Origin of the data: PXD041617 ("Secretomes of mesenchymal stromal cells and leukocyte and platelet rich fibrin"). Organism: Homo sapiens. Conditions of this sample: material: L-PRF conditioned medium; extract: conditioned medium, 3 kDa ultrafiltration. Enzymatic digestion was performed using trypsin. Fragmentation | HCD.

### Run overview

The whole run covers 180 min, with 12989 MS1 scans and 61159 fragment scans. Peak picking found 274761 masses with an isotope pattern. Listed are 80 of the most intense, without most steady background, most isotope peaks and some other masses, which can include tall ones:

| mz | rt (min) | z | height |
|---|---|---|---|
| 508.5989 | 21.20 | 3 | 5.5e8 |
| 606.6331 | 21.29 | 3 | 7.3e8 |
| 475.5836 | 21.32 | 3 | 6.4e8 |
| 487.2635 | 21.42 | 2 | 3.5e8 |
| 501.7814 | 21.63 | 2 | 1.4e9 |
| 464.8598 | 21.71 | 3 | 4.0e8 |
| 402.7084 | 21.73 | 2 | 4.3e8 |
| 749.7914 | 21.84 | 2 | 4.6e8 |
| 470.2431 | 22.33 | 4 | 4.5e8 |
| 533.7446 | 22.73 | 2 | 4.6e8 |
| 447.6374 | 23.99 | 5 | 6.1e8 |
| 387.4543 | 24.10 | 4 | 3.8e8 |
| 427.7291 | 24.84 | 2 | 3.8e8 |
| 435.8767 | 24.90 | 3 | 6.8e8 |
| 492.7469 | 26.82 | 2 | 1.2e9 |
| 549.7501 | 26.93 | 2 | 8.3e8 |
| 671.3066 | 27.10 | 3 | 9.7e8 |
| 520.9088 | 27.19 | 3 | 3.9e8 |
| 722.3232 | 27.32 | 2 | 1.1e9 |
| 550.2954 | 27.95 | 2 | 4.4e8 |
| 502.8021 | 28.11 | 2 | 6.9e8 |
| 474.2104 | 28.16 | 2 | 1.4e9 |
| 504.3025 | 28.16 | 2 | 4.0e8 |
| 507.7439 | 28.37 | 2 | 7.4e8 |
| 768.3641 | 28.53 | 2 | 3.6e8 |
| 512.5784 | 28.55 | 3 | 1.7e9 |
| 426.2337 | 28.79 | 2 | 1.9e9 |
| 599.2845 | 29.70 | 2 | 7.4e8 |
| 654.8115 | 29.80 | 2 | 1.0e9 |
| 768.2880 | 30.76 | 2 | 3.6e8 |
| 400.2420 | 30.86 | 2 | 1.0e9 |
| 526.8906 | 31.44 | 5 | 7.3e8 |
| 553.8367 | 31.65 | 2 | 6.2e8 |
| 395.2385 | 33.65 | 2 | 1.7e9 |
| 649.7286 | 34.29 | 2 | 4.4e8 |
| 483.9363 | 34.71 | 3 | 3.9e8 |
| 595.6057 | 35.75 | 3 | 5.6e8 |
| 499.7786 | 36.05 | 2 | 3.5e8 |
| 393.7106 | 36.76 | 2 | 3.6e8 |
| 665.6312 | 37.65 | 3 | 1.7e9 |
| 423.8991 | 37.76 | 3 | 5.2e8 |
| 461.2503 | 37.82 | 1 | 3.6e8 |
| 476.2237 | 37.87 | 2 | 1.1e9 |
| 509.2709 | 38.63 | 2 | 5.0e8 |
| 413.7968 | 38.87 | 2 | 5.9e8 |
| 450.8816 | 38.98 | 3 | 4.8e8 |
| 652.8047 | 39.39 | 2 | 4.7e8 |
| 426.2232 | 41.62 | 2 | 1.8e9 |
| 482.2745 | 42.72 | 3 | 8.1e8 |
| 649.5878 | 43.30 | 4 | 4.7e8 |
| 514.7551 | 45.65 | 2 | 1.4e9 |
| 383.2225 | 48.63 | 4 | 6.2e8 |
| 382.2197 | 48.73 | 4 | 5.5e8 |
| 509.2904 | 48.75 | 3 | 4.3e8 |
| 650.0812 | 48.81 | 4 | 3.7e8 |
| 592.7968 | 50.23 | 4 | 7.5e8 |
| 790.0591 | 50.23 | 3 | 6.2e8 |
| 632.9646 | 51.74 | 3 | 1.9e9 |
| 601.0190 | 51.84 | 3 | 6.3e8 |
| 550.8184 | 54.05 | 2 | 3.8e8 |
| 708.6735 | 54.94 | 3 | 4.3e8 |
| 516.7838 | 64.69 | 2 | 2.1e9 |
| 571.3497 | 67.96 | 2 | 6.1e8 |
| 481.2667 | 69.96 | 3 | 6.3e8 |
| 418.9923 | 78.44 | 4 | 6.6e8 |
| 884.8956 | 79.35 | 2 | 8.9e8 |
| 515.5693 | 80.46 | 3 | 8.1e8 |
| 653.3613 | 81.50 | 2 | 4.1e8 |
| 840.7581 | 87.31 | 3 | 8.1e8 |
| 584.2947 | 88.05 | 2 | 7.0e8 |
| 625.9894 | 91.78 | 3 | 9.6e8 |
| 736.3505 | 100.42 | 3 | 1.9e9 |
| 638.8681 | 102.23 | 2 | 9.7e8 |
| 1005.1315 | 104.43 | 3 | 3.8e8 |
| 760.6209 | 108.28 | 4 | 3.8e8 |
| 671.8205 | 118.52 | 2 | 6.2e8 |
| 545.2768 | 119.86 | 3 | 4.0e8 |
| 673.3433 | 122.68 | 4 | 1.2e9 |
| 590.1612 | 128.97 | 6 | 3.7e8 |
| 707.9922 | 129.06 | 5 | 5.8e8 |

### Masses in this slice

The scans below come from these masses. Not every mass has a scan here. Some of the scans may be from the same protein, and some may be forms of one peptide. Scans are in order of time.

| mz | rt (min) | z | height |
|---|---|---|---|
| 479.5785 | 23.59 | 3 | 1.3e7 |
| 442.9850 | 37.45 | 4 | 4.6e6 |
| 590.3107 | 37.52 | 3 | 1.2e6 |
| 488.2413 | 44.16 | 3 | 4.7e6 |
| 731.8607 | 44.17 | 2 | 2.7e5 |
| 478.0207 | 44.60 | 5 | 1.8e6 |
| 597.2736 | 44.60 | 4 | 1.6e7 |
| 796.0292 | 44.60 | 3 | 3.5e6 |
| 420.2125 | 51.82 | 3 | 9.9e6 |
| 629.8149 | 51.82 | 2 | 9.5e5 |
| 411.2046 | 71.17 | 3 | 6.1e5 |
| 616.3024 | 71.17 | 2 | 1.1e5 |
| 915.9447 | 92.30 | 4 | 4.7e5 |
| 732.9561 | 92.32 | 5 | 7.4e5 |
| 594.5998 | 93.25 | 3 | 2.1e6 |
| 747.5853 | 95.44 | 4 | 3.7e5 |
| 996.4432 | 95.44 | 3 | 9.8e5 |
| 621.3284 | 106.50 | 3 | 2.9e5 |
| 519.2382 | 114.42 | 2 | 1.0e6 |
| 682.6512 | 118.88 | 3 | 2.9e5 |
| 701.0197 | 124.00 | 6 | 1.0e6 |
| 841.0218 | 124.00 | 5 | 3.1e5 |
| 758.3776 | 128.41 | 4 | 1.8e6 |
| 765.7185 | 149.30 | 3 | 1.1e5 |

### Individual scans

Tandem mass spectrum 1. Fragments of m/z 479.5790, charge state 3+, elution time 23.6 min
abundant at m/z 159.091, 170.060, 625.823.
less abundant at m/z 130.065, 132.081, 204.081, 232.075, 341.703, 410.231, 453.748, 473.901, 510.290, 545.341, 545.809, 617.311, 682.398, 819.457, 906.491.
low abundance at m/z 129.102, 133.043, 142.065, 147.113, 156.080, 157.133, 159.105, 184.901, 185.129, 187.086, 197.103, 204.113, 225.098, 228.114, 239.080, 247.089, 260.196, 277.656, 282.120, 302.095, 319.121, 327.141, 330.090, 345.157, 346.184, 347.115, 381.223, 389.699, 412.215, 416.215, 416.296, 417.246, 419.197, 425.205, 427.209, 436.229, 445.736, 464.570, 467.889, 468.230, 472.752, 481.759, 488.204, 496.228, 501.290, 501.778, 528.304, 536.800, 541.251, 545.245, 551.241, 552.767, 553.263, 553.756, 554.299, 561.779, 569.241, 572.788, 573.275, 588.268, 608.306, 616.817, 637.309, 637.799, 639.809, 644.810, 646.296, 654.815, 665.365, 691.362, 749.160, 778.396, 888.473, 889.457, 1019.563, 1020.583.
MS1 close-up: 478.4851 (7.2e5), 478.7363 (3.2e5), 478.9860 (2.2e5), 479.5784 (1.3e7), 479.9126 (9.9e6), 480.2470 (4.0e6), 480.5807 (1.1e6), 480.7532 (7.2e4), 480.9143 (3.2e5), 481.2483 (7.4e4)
Assignments:
147.11 → y(1)
260.20 → y(2)
416.30 → y(3)
545.34 → y(4)
682.40 → y(5)
341.70 → y(5)++
819.46 → y(6)
410.23 → y(6)++
906.49 → y(7)
453.75 → y(7)++
1019.56 → y(8)
510.29 → y(8)++
545.81 → y(9)++
625.82 → y(10)++
347.12 → b(2)
129.10 → y(1)-H2O
665.37 → y(5)-NH3
888.47 → y(7)-H2O
889.46 → y(7)-NH3
501.29 → y(8)-H2O++
501.78 → y(8)-NH3++
536.80 → y(9)-H2O++
616.82 → y(10)-H2O++
617.31 → y(10)-NH3++
319.12 → a(2)
473.90 → precursor-NH3+++
157.13 → int. AL-CO
185.13 → int. AL
197.10 → int. SH-CO
204.08 → int. C[Carbamidomethyl]A-CO
225.10 → int. SH
232.08 → int. C[Carbamidomethyl]A
345.16 → int. C[Carbamidomethyl]AL
133.04 → imm C(cam)
159.09 → imm W
Likeliest peptide: WC[Carbamidomethyl]ALSHHERLK (99%)

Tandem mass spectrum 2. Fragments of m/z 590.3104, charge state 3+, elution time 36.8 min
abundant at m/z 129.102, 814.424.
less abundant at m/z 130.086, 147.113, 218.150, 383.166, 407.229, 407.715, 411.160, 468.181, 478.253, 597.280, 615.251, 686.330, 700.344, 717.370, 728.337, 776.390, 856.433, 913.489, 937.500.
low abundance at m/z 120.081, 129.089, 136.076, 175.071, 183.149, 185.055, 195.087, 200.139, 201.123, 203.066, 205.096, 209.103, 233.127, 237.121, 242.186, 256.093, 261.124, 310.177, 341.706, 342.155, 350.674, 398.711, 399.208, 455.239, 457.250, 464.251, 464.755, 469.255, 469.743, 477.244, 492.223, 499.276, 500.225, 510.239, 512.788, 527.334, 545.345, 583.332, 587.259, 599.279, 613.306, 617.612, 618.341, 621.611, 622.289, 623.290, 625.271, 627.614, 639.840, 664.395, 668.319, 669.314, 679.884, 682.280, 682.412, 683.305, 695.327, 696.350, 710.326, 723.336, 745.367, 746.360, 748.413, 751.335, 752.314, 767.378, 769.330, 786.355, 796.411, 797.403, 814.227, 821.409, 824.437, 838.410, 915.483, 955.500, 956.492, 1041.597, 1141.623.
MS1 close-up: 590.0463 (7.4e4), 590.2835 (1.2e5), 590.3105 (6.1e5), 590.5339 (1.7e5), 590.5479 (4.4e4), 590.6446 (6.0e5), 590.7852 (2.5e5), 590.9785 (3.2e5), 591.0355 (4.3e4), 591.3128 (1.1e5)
Assignments:
147.11 → y(1)
218.15 → y(2)
717.37 → y(6)
814.42 → y(7)
407.72 → y(7)++
913.49 → y(8)
457.25 → y(8)++
679.88 → y(12)++
748.41 → y(13)++
499.28 → y(13)+++
203.07 → b(2)
411.16 → b(4)
468.18 → b(5)
615.25 → b(6)
728.34 → b(7)
856.43 → b(8)
955.50 → b(9)
478.25 → b(9)++
776.39 → b(14)++
129.10 → y(1)-H2O
130.09 → y(1)-NH3
200.14 → y(2)-H2O
201.12 → y(2)-NH3
700.34 → y(6)-NH3
350.67 → y(6)-NH3++
796.41 → y(7)-H2O
797.40 → y(7)-NH3
398.71 → y(7)-H2O++
512.79 → y(9)-NH3++
185.06 → b(2)-H2O
256.09 → b(3)-H2O
710.33 → b(7)-H2O
469.74 → b(9)-NH3++
767.38 → b(14)-H2O++
175.07 → a(2)
383.17 → a(4)
587.26 → a(6)
195.09 → int. HG
205.10 → int. GF
209.10 → int. AH
242.19 → int. LK
342.16 → int. HGF
455.24 → int. HGFL
500.23 → int. PRMD
597.28 → int. PPRMD
668.32 → int. PPRMDA
120.08 → imm F
Likeliest peptide: DSAHGFLKVPPRMDAK (99%)

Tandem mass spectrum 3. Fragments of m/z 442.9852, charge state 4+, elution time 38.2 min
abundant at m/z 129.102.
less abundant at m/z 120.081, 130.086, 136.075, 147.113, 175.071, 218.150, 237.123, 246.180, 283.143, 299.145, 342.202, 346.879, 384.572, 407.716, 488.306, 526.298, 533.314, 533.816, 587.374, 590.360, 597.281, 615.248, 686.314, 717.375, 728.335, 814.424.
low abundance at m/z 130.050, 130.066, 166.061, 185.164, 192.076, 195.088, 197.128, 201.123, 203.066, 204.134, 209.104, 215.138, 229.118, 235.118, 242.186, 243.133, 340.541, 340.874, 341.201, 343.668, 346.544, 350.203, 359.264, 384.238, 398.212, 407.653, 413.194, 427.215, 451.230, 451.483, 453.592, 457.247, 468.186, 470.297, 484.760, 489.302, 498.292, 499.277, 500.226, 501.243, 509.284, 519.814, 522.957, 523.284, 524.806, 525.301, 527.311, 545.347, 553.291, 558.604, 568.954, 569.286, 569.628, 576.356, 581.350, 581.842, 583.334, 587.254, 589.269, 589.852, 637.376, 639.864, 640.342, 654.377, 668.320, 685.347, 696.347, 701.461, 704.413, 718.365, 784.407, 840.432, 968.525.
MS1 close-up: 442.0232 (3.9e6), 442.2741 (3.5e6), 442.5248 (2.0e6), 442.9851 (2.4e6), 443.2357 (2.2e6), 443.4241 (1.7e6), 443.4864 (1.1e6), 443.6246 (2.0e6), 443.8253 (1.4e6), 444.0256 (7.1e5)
The same neutral mass as scan 2, at another charge. Recurring here: that scan's b(7), y(1), y(2), y(6), y(7), y(7)++, y(8)++ and y(13)+++.
Assignments:
147.11 → y(1)
218.15 → y(2)
717.38 → y(6)
814.42 → y(7)
407.72 → y(7)++
457.25 → y(8)++
453.59 → y(12)+++
499.28 → y(13)+++
522.96 → y(14)+++
203.07 → b(2)
468.19 → b(5)
615.25 → b(6)
728.34 → b(7)
129.10 → y(1)-H2O
130.09 → y(1)-NH3
201.12 → y(2)-NH3
175.07 → a(2)
587.25 → a(6)
413.19 → int. AHGF
500.23 → int. PRMD
597.28 → int. PPRMD
668.32 → int. PPRMDA
120.08 → imm F
Likeliest peptide: DSAHGFLKVPPRMDAK (99%)

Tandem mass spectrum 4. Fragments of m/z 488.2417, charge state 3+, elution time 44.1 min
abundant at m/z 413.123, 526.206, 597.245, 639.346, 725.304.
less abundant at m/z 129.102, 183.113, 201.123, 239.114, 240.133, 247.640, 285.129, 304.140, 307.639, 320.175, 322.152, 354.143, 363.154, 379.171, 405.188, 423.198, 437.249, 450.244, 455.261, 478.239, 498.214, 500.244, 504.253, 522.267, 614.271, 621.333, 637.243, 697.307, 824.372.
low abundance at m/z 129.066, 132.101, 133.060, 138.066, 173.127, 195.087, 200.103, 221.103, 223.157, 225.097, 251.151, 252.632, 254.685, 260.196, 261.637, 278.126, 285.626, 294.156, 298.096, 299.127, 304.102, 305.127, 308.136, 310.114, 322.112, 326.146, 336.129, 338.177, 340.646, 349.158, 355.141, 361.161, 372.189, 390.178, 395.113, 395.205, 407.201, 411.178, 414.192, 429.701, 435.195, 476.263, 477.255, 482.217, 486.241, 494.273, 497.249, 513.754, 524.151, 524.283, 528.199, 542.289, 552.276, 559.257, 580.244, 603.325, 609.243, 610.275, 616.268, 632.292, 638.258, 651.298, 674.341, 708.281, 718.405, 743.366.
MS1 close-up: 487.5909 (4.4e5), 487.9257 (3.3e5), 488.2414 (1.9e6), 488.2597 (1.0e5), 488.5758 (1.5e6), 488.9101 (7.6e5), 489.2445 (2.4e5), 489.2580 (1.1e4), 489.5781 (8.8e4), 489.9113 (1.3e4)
Assignments:
455.26 → y(4)
542.29 → y(5)
639.35 → y(6)
320.18 → y(6)++
674.34 → y(12)++
413.12 → b(3)
526.21 → b(4)
597.25 → b(5)
299.13 → b(5)++
725.30 → b(6)
363.15 → b(6)++
824.37 → b(7)
437.25 → y(4)-H2O
524.28 → y(5)-H2O
621.33 → y(6)-H2O
395.11 → b(3)-H2O
708.28 → b(6)-NH3
498.21 → a(4)
697.31 → a(6)
173.13 → int. TV-CO
183.11 → int. TV-H2O
200.10 → int. AQ
201.12 → int. TV
221.10 → int. HT-H2O
223.16 → int. HL-CO
225.10 → int. SH
239.11 → int. HT
251.15 → int. HL
298.10 → int. C[Carbamidomethyl]H
304.14 → int. PSH-H2O
308.14 → int. SHT-H2O
322.15 → int. PSH
326.15 → int. SHT
411.18 → int. C[Carbamidomethyl]HL
423.20 → int. PSHT
450.24 → int. HLAQ
482.22 → int. C[Carbamidomethyl]HLA
522.27 → int. PSHTV
Likeliest peptide: DC[Carbamidomethyl]HLAQVPSHTVV (99%)

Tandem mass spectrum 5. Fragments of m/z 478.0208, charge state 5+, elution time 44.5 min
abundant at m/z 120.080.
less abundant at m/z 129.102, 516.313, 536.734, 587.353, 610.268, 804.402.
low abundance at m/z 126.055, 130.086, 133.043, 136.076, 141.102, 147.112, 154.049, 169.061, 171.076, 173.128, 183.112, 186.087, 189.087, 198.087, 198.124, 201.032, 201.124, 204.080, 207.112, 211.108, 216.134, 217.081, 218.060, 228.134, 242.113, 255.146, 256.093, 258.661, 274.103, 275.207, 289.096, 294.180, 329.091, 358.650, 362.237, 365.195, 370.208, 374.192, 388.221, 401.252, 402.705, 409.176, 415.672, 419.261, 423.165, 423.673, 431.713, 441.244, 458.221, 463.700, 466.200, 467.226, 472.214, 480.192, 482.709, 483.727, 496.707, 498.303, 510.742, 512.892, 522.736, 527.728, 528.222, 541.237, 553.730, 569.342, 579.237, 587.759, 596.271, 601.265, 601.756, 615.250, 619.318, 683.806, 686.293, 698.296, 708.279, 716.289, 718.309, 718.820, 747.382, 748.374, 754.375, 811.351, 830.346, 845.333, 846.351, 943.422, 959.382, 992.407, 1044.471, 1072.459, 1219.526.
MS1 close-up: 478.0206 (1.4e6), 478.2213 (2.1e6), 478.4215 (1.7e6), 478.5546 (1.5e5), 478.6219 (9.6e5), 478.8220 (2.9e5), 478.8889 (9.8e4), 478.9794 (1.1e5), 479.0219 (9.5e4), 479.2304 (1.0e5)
Assignments:
147.11 → y(1)
275.21 → y(2)
362.24 → y(3)
419.26 → y(4)
516.31 → y(5)
258.66 → y(5)++
587.35 → y(6)
294.18 → y(6)++
747.38 → y(7)
374.19 → y(7)++
804.40 → y(8)
402.71 → y(8)++
467.23 → y(9)++
510.74 → y(10)++
228.13 → b(2)
365.20 → b(3)
943.42 → b(7)
472.21 → b(7)++
1072.46 → b(8)
536.73 → b(8)++
1219.53 → b(9)
610.27 → b(9)++
683.81 → b(10)++
528.22 → b(12)+++
129.10 → y(1)-H2O
130.09 → y(1)-NH3
401.25 → y(4)-H2O
498.30 → y(5)-H2O
569.34 → y(6)-H2O
458.22 → y(9)-H2O++
211.11 → b(2)-NH3
463.70 → b(7)-NH3++
527.73 → b(8)-H2O++
601.27 → b(9)-H2O++
601.76 → b(9)-NH3++
718.31 → b(11)-H2O++
1044.47 → a(8)
189.09 → int. SE-CO
198.12 → int. SK-H2O
216.13 → int. SK
217.08 → int. SE
218.06 → int. GC[Carbamidomethyl]
242.11 → int. PGS
256.09 → int. SEG-H2O
274.10 → int. SEG
289.10 → int. GC[Carbamidomethyl]A
370.21 → int. PGSK
579.24 → int. C[Carbamidomethyl]RFD
120.08 → imm F
133.04 → imm C(cam)
Likeliest peptide: INHC[Carbamidomethyl]RFDEFFSEGC[Carbamidomethyl]APGSKK (99%)

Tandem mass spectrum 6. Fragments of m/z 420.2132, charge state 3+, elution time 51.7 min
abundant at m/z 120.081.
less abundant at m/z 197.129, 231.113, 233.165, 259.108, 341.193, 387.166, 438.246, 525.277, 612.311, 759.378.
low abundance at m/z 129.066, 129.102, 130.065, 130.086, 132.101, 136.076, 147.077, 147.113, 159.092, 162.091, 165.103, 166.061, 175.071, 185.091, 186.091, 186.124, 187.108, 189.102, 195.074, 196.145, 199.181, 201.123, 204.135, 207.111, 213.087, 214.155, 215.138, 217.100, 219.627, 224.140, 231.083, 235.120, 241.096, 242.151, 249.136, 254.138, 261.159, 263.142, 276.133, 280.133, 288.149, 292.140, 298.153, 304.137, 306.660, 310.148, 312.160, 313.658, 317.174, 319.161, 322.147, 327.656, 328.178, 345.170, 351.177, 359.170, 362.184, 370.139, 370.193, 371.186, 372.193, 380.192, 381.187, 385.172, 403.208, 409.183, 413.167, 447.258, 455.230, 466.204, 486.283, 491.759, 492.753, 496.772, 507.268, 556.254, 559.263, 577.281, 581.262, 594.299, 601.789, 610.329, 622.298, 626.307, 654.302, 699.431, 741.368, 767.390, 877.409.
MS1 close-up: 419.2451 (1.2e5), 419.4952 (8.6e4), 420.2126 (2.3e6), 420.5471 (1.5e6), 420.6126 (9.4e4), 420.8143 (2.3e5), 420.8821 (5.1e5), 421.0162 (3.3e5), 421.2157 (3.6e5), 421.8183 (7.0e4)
Assignments:
147.11 → y(1)
204.14 → y(2)
341.19 → y(3)
438.25 → y(4)
219.63 → y(4)++
525.28 → y(5)
263.14 → y(5)++
612.31 → y(6)
306.66 → y(6)++
759.38 → y(7)
380.19 → y(7)++
259.11 → b(2)
387.17 → b(3)
129.10 → y(1)-H2O
130.09 → y(1)-NH3
186.12 → y(2)-H2O
187.11 → y(2)-NH3
507.27 → y(5)-H2O
254.14 → y(5)-H2O++
594.30 → y(6)-H2O
741.37 → y(7)-H2O
371.19 → y(7)-H2O++
491.76 → y(9)-H2O++
241.10 → b(2)-H2O
370.14 → b(3)-NH3
231.11 → a(2)
359.17 → a(3)
147.08 → int. SS-CO
175.07 → int. SS
185.09 → int. SP
214.16 → int. QL-CO
233.17 → int. LF-CO
235.12 → int. PH
242.15 → int. QL
261.16 → int. LF
276.13 → int. FQ
292.14 → int. PHG
409.18 → int. SSPH
120.08 → imm F
Likeliest peptide: [Glu->pyro-Glu]-EFQLFSSPHGK (70%); alternatively another sequence or form (30%)

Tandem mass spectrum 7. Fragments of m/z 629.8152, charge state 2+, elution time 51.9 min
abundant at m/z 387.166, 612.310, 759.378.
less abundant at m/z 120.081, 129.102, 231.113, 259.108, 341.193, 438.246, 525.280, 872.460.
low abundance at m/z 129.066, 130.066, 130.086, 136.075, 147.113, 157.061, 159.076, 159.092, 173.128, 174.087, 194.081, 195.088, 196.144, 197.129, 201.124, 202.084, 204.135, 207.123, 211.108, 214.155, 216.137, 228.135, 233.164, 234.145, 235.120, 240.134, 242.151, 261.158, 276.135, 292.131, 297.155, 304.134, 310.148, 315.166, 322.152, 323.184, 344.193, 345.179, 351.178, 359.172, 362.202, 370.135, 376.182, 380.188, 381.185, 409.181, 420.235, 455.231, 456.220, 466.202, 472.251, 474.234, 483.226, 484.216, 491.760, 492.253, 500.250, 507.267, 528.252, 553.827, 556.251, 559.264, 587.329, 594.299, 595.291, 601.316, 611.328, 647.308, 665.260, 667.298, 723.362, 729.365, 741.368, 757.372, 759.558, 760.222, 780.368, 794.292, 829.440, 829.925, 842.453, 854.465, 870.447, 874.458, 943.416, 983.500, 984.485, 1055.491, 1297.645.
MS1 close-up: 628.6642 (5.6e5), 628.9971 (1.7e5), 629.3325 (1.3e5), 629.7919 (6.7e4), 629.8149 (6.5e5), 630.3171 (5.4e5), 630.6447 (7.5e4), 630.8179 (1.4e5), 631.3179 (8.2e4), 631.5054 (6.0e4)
Assignments:
147.11 → y(1)
204.14 → y(2)
341.19 → y(3)
438.25 → y(4)
525.28 → y(5)
612.31 → y(6)
759.38 → y(7)
380.19 → y(7)++
872.46 → y(8)
259.11 → b(2)
387.17 → b(3)
500.25 → b(4)
1055.49 → b(9)
528.25 → b(9)++
129.10 → y(1)-H2O
130.09 → y(1)-NH3
323.18 → y(3)-H2O
420.24 → y(4)-H2O
507.27 → y(5)-H2O
594.30 → y(6)-H2O
741.37 → y(7)-H2O
983.50 → y(9)-NH3
491.76 → y(9)-H2O++
492.25 → y(9)-NH3++
370.14 → b(3)-NH3
483.23 → b(4)-NH3
231.11 → a(2)
359.17 → a(3)
195.09 → int. HG
207.12 → int. PH-CO
214.16 → int. QL-CO
233.16 → int. LF-CO
235.12 → int. PH
242.15 → int. QL
261.16 → int. LF
276.14 → int. FQ
322.15 → int. SPH
409.18 → int. SSPH
120.08 → imm F
Likeliest peptide: [Glu->pyro-Glu]-EFQLFSSPHGK (75%); alternatively another sequence or form (25%)

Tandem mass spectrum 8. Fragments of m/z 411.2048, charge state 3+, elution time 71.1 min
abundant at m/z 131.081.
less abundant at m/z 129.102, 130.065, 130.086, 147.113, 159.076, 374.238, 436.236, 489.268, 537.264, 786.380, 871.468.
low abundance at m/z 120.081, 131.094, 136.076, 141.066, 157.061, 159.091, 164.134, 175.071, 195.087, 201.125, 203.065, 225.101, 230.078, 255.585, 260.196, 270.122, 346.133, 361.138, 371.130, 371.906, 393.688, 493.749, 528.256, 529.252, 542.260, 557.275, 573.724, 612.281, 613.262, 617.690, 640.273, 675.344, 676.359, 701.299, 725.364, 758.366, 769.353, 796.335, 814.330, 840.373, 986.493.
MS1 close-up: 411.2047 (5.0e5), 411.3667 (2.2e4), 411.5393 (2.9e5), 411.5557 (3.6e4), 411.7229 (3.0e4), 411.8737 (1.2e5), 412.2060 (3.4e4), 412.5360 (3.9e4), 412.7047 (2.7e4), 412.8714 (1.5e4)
Assignments:
147.11 → y(1)
260.20 → y(2)
374.24 → y(3)
489.27 → y(4)
675.34 → y(5)
871.47 → y(7)
436.24 → y(7)++
986.49 → y(8)
493.75 → y(8)++
537.26 → y(9)++
159.08 → b(2)
361.14 → b(4)
129.10 → y(1)-H2O
130.09 → y(1)-NH3
528.26 → y(9)-H2O++
141.07 → b(2)-H2O
131.08 → a(2)
175.07 → int. SD-CO
203.07 → int. SD
230.08 → int. DN
270.12 → int. T[Dehydrated]W
159.09 → imm W
Likeliest peptide: SASDLT[Dehydrated]WDNLK (85%); alternatively another sequence or form (15%)

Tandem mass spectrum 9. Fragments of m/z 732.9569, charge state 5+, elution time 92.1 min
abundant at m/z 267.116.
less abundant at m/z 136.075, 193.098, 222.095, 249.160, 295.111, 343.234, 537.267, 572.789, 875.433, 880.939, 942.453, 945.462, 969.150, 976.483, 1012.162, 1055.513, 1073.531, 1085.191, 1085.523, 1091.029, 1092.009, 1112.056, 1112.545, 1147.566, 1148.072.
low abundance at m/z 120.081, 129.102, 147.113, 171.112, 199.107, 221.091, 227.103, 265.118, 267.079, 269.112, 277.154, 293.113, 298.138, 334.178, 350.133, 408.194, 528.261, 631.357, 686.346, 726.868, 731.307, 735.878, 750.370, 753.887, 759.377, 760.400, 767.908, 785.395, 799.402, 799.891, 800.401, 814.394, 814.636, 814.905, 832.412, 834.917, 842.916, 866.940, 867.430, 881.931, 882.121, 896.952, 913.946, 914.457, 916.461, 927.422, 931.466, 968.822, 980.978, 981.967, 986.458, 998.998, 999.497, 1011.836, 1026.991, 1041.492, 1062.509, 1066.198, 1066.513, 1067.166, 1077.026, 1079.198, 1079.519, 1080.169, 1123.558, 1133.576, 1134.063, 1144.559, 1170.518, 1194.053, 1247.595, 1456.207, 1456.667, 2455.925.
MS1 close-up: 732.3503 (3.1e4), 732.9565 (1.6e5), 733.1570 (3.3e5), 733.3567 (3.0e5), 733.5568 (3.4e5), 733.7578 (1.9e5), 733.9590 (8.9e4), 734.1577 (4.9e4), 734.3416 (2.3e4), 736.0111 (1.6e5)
Assignments:
147.11 → y(1)
343.23 → y(3)
631.36 → y(5)
760.40 → y(6)
875.43 → y(7)
976.48 → y(8)
1073.53 → y(9)
537.27 → y(9)++
1144.56 → y(10)
572.79 → y(10)++
914.46 → y(24)+++
968.82 → y(25)+++
1011.84 → y(26)+++
1066.20 → y(27)+++
1085.19 → y(28)+++
295.11 → b(2)
408.19 → b(3)
129.10 → y(1)-H2O
1055.51 → y(9)-H2O
528.26 → y(9)-H2O++
1092.01 → y(19)-H2O++
267.12 → a(2)
171.11 → int. LG
193.10 → int. GY-CO
199.11 → int. PT
221.09 → int. GY
227.10 → int. PE
249.16 → int. YL-CO
265.12 → int. YE-CO
277.15 → int. YL
293.11 → int. YE
298.14 → int. PEA
334.18 → int. YLG
350.13 → int. GYE
731.31 → int. PTDEC[Carbamidomethyl]K
136.08 → imm Y
969.15 → y(25)+++ isotope
1012.16 → y(26)+++ isotope
1085.52 → y(28)+++ isotope
Likeliest peptide: MYLGYEYVTAIRNLREGTC[Carbamidomethyl]PEAPTDEC[Carbamidomethyl]KPVK (90%)

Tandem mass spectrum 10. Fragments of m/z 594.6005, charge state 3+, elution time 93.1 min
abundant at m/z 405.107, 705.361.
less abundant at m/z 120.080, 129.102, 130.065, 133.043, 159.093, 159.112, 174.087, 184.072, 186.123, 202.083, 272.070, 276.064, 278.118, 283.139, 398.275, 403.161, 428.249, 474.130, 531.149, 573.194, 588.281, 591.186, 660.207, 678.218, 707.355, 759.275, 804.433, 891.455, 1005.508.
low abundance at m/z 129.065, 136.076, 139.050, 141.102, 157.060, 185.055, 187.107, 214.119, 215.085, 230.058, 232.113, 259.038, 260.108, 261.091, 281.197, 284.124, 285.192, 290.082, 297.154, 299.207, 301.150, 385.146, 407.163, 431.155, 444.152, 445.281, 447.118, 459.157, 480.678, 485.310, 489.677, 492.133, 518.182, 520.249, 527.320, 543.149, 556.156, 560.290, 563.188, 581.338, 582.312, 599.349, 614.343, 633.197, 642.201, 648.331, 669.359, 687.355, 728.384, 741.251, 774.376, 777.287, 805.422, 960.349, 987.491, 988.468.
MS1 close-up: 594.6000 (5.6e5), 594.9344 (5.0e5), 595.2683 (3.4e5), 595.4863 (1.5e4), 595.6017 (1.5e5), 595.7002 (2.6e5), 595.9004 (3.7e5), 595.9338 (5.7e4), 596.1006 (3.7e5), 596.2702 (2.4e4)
Assignments:
278.12 → y(2)
407.16 → y(3)
520.25 → y(4)
648.33 → y(5)
705.36 → y(6)
804.43 → y(7)
891.46 → y(8)
1005.51 → y(9)
276.06 → b(2)
405.11 → b(3)
591.19 → b(4)
678.22 → b(5)
777.29 → b(6)
260.11 → y(2)-H2O
687.36 → y(6)-H2O
987.49 → y(9)-H2O
988.47 → y(9)-NH3
660.21 → b(5)-H2O
759.28 → b(6)-H2O
960.35 → b(8)-H2O
133.04 → a(1)
563.19 → a(4)
159.11 → int. SV-CO
174.09 → int. NS-CO
184.07 → int. NS-H2O
186.12 → int. GK
187.11 → int. SV
202.08 → int. NS
214.12 → int. VN
272.07 → int. EC[Carbamidomethyl]-H2O
283.14 → int. SVN-H2O
285.19 → int. VGK
290.08 → int. EC[Carbamidomethyl]
299.21 → int. GKI
301.15 → int. SVN
398.28 → int. VGKI
403.16 → int. EWS
428.25 → int. GKIE
431.16 → int. DEW
159.09 → imm W
Likeliest peptide: C[Carbamidomethyl]DEWSVNSVGKIEC[Carbamidomethyl]V (99%)

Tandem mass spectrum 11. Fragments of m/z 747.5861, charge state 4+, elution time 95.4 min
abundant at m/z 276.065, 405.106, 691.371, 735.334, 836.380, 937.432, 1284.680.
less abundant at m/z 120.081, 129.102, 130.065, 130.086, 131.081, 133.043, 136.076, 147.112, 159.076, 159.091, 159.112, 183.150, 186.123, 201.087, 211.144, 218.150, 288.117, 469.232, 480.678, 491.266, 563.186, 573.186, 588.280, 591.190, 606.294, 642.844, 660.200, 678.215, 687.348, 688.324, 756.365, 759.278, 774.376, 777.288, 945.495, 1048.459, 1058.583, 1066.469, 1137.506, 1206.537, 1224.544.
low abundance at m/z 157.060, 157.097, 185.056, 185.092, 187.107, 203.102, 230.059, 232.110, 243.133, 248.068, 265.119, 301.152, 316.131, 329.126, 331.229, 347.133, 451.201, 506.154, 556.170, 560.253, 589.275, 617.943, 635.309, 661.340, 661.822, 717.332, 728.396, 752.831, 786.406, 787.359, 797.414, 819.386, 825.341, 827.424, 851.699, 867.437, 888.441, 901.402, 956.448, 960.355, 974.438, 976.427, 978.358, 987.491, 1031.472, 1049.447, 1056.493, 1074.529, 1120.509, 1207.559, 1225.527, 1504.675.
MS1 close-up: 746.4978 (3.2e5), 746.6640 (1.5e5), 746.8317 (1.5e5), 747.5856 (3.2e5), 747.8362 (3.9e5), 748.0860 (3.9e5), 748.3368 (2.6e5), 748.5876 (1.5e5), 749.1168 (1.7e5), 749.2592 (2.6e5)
Compared with scan 10, this peptide measures about 1205.54 Da heavier. Shared peaks include scan 10's b(2), b(3), b(4), b(5) and b(6).
Assignments:
147.11 → y(1)
218.15 → y(2)
331.23 → y(3)
491.27 → y(4)
606.29 → y(5)
735.33 → y(6)
836.38 → y(7)
937.43 → y(8)
1066.47 → y(9)
1137.51 → y(10)
1224.54 → y(11)
276.07 → b(2)
405.11 → b(3)
591.19 → b(4)
678.22 → b(5)
777.29 → b(6)
978.36 → b(8)
688.32 → b(12)++
1504.68 → b(13)
752.83 → b(13)++
129.10 → y(1)-H2O
130.09 → y(1)-NH3
588.28 → y(5)-H2O
589.28 → y(5)-NH3
717.33 → y(6)-H2O
1048.46 → y(9)-H2O
1049.45 → y(9)-NH3
560.25 → y(10)-H2O++
1206.54 → y(11)-H2O
573.19 → b(4)-H2O
660.20 → b(5)-H2O
759.28 → b(6)-H2O
960.36 → b(8)-H2O
133.04 → a(1)
248.07 → a(2)
131.08 → int. SA-CO
157.10 → int. VG
159.08 → int. SA
159.11 → int. SV-CO
185.09 → int. TT-H2O
186.12 → int. GK
187.11 → int. SV
201.09 → int. AE
203.10 → int. TT
243.13 → int. IE
288.12 → int. SAE
301.15 → int. SVN
316.13 → int. EW
506.15 → int. TEDC[Carbamidomethyl]
159.09 → imm W
Likeliest peptide: C[Carbamidomethyl]DEWSVNSVGKIEC[Carbamidomethyl]VSAETTEDC[Carbamidomethyl]IAK (99%)

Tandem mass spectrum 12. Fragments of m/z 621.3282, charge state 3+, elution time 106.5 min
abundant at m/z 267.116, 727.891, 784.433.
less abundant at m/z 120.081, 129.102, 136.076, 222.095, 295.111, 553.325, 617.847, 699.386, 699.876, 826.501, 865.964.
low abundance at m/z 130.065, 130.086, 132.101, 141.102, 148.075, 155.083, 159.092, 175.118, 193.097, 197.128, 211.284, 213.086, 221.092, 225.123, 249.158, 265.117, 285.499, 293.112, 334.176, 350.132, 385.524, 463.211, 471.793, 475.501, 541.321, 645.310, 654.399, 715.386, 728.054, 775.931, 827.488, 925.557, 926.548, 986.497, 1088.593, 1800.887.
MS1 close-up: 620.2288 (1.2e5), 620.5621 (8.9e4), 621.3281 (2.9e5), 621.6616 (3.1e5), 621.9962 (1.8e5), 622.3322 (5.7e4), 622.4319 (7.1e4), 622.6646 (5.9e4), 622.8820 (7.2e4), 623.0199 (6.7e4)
Assignments:
175.12 → y(1)
471.79 → y(8)++
553.33 → y(9)++
617.85 → y(10)++
699.39 → y(11)++
727.89 → y(12)++
784.43 → y(13)++
865.96 → y(14)++
295.11 → b(2)
541.32 → y(4)-NH3
654.40 → y(5)-NH3
925.56 → y(8)-NH3
267.12 → a(2)
193.10 → int. GY-CO
221.09 → int. GY
265.12 → int. YE-CO
293.11 → int. YE
334.18 → int. YLG
350.13 → int. GYE
136.08 → imm Y
Likeliest peptide: MYLGYEYVTAIRNLR (99%)

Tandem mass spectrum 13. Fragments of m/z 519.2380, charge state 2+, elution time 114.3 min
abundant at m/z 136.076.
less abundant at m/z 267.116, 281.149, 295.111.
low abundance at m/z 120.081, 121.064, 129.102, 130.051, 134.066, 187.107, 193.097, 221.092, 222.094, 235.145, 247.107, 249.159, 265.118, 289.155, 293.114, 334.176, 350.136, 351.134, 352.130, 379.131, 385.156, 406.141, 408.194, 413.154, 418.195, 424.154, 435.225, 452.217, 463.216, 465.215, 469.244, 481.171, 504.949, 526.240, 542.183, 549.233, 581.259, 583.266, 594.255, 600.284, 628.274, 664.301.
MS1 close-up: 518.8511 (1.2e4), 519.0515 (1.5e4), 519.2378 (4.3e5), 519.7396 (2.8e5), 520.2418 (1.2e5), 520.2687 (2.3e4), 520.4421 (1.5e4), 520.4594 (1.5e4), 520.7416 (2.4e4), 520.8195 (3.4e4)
Assignments:
281.15 → y(2)
295.11 → b(2)
408.19 → b(3)
465.22 → b(4)
628.27 → b(5)
267.12 → a(2)
600.28 → a(5)
193.10 → int. GY-CO
221.09 → int. GY
265.12 → int. YE-CO
293.11 → int. YE
334.18 → int. YLG
350.14 → int. GYE
463.22 → int. LGYE
136.08 → imm Y
Likeliest peptide: MYLGYEYV (95%)

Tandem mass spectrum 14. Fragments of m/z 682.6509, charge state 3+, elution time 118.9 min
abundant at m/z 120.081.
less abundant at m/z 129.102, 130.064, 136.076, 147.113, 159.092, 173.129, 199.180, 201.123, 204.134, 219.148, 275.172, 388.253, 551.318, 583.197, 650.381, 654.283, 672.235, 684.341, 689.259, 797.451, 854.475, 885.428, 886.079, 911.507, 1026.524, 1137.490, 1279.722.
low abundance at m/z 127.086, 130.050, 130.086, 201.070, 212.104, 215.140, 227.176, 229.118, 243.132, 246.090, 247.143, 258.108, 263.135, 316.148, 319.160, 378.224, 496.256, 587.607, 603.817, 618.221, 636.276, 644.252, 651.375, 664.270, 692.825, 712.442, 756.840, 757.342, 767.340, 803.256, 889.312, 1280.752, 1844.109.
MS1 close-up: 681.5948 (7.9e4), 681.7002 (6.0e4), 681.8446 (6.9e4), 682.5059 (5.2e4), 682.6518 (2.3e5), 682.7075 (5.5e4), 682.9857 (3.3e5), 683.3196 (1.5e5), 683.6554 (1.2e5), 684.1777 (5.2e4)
Assignments:
147.11 → y(1)
204.13 → y(2)
275.17 → y(3)
388.25 → y(4)
551.32 → y(5)
650.38 → y(6)
797.45 → y(7)
854.48 → y(8)
911.51 → y(9)
1026.52 → y(10)
246.09 → b(2)
618.22 → b(6)
689.26 → b(7)
129.10 → y(1)-H2O
130.09 → y(1)-NH3
672.24 → b(7)-NH3
803.26 → b(8)-NH3
889.31 → b(9)-H2O
173.13 → int. SL-CO
201.12 → int. SL
219.15 → int. FV-CO
229.12 → int. LD
247.14 → int. FV
258.11 → int. GEA
316.15 → int. SLD
120.08 → imm F
136.08 → imm Y
Likeliest peptide: MNGEADAMSLDGGFVYIAGK (99%)

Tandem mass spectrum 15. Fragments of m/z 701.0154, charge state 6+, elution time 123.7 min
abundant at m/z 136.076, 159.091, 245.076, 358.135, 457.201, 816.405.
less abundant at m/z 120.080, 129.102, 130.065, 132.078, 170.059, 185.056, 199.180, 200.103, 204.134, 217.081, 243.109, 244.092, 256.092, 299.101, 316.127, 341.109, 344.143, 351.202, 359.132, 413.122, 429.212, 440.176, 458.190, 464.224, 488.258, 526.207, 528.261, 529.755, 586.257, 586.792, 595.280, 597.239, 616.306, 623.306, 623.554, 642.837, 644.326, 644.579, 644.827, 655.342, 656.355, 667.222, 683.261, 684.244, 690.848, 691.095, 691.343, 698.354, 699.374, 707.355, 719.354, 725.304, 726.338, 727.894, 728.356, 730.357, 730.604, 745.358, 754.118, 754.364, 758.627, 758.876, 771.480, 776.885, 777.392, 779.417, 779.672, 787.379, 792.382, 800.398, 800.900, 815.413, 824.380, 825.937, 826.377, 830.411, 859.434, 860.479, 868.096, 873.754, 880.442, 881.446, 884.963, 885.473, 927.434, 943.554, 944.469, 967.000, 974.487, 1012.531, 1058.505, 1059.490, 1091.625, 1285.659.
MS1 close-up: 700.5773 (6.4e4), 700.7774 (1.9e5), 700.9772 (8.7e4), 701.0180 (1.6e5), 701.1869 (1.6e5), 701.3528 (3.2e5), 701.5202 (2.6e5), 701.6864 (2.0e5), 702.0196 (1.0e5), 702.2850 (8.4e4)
Against scan 4, the neutral mass is about 2738.35 Da heavier. Shared peaks include that scan's b(3), b(4), b(5), b(6) and b(7).
Assignments:
204.13 → y(2)
351.20 → y(3)
488.26 → y(4)
745.36 → y(6)
816.41 → y(7)
944.47 → y(8)
1058.51 → y(9)
529.76 → y(9)++
642.84 → y(11)++
707.36 → y(12)++
800.40 → y(13)++
413.12 → b(3)
526.21 → b(4)
597.24 → b(5)
725.30 → b(6)
824.38 → b(7)
754.36 → b(21)+++
830.41 → b(23)+++
868.10 → b(24)+++
129.10 → y(1)-H2O
927.43 → y(8)-NH3
464.22 → y(8)-NH3++
698.35 → y(12)-H2O++
429.21 → int. IWE
457.20 → int. QAQE
120.08 → imm F
159.09 → imm W
800.90 → y(13)++ isotope
Likeliest peptide: DC[Carbamidomethyl]HLAQVPSHTVVARSMGGKEDLIWELLNQAQEHFGK (90%)

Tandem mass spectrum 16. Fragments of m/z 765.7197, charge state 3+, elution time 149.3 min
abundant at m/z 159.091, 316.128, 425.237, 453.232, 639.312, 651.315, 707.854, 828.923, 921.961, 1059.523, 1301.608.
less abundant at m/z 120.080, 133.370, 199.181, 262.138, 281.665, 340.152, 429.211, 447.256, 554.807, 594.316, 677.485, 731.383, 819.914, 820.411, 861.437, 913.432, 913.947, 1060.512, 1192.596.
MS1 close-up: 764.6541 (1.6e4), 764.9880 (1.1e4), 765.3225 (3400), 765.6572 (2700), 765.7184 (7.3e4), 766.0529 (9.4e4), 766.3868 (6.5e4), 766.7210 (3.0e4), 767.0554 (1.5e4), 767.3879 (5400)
Assignments:
262.14 → y(2)
447.26 → y(4)
594.32 → y(5)
731.38 → y(6)
1059.52 → y(9)
1301.61 → y(11)
651.32 → y(11)++
707.85 → y(12)++
828.92 → y(14)++
921.96 → y(15)++
340.15 → b(3)
453.23 → b(4)
639.31 → b(5)
819.91 → y(14)-H2O++
820.41 → y(14)-NH3++
913.43 → y(15)-NH3++
425.24 → a(4)
316.13 → int. WE
429.21 → int. IWE
120.08 → imm F
159.09 → imm W
Likeliest peptide: [Glu->pyro-Glu]-EDLIWELLNQAQEHFGKDK (75%); alternatively another sequence or form (25%)

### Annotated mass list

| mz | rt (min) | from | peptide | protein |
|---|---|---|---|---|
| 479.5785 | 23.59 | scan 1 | WC[Carbamidomethyl]ALSHHERLK | TF |
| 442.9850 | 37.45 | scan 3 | DSAHGFLKVPPRMDAK | TF |
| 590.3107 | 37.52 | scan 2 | DSAHGFLKVPPRMDAK | TF |
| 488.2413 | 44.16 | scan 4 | DC[Carbamidomethyl]HLAQVPSHTVV | TF |
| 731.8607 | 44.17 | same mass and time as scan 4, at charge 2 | DC[Carbamidomethyl]HLAQVPSHTVV | TF |
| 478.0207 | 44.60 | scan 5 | INHC[Carbamidomethyl]RFDEFFSEGC[Carbamidomethyl]APGSKK | TF |
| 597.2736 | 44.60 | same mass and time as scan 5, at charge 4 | INHC[Carbamidomethyl]RFDEFFSEGC[Carbamidomethyl]APGSKK | TF |
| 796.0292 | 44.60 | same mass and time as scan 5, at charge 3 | INHC[Carbamidomethyl]RFDEFFSEGC[Carbamidomethyl]APGSKK | TF |
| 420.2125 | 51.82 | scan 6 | [Glu->pyro-Glu]-EFQLFSSPHGK (uncertain) | TF, if the peptide is right |
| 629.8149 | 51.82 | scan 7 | [Glu->pyro-Glu]-EFQLFSSPHGK (uncertain) | TF, if the peptide is right |
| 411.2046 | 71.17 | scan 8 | SASDLT[Dehydrated]WDNLK | TF |
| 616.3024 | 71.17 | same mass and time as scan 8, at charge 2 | SASDLT[Dehydrated]WDNLK | TF |
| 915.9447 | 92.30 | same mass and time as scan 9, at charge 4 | MYLGYEYVTAIRNLREGTC[Carbamidomethyl]PEAPTDEC[Carbamidomethyl]KPVK | TF |
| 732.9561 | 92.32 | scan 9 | MYLGYEYVTAIRNLREGTC[Carbamidomethyl]PEAPTDEC[Carbamidomethyl]KPVK | TF |
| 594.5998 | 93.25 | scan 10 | C[Carbamidomethyl]DEWSVNSVGKIEC[Carbamidomethyl]V | TF |
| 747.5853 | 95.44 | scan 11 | C[Carbamidomethyl]DEWSVNSVGKIEC[Carbamidomethyl]VSAETTEDC[Carbamidomethyl]IAK | TF |
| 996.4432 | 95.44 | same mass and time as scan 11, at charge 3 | C[Carbamidomethyl]DEWSVNSVGKIEC[Carbamidomethyl]VSAETTEDC[Carbamidomethyl]IAK | TF |
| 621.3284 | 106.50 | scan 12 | MYLGYEYVTAIRNLR | TF |
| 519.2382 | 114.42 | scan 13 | MYLGYEYV | TF |
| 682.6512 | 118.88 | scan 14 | MNGEADAMSLDGGFVYIAGK | TF |
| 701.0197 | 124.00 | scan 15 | DC[Carbamidomethyl]HLAQVPSHTVVARSMGGKEDLIWELLNQAQEHFGK | TF |
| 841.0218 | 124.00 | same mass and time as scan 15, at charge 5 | DC[Carbamidomethyl]HLAQVPSHTVVARSMGGKEDLIWELLNQAQEHFGK | TF |
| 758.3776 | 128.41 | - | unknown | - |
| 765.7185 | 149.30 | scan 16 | [Glu->pyro-Glu]-EDLIWELLNQAQEHFGKDK (uncertain) | TF, if the peptide is right |

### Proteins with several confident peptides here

- Scans 1, 2, 3, 4, 5, 8, 9, 10, 11, 12, 13, 14 and 15: 12 peptides of Serotransferrin (TF, P02787). These scans cover residues 259-295, 316-399, 401-420, 454-464 and 490-509 of its 698 residues. Scans 6, 7 and 16 may belong here too.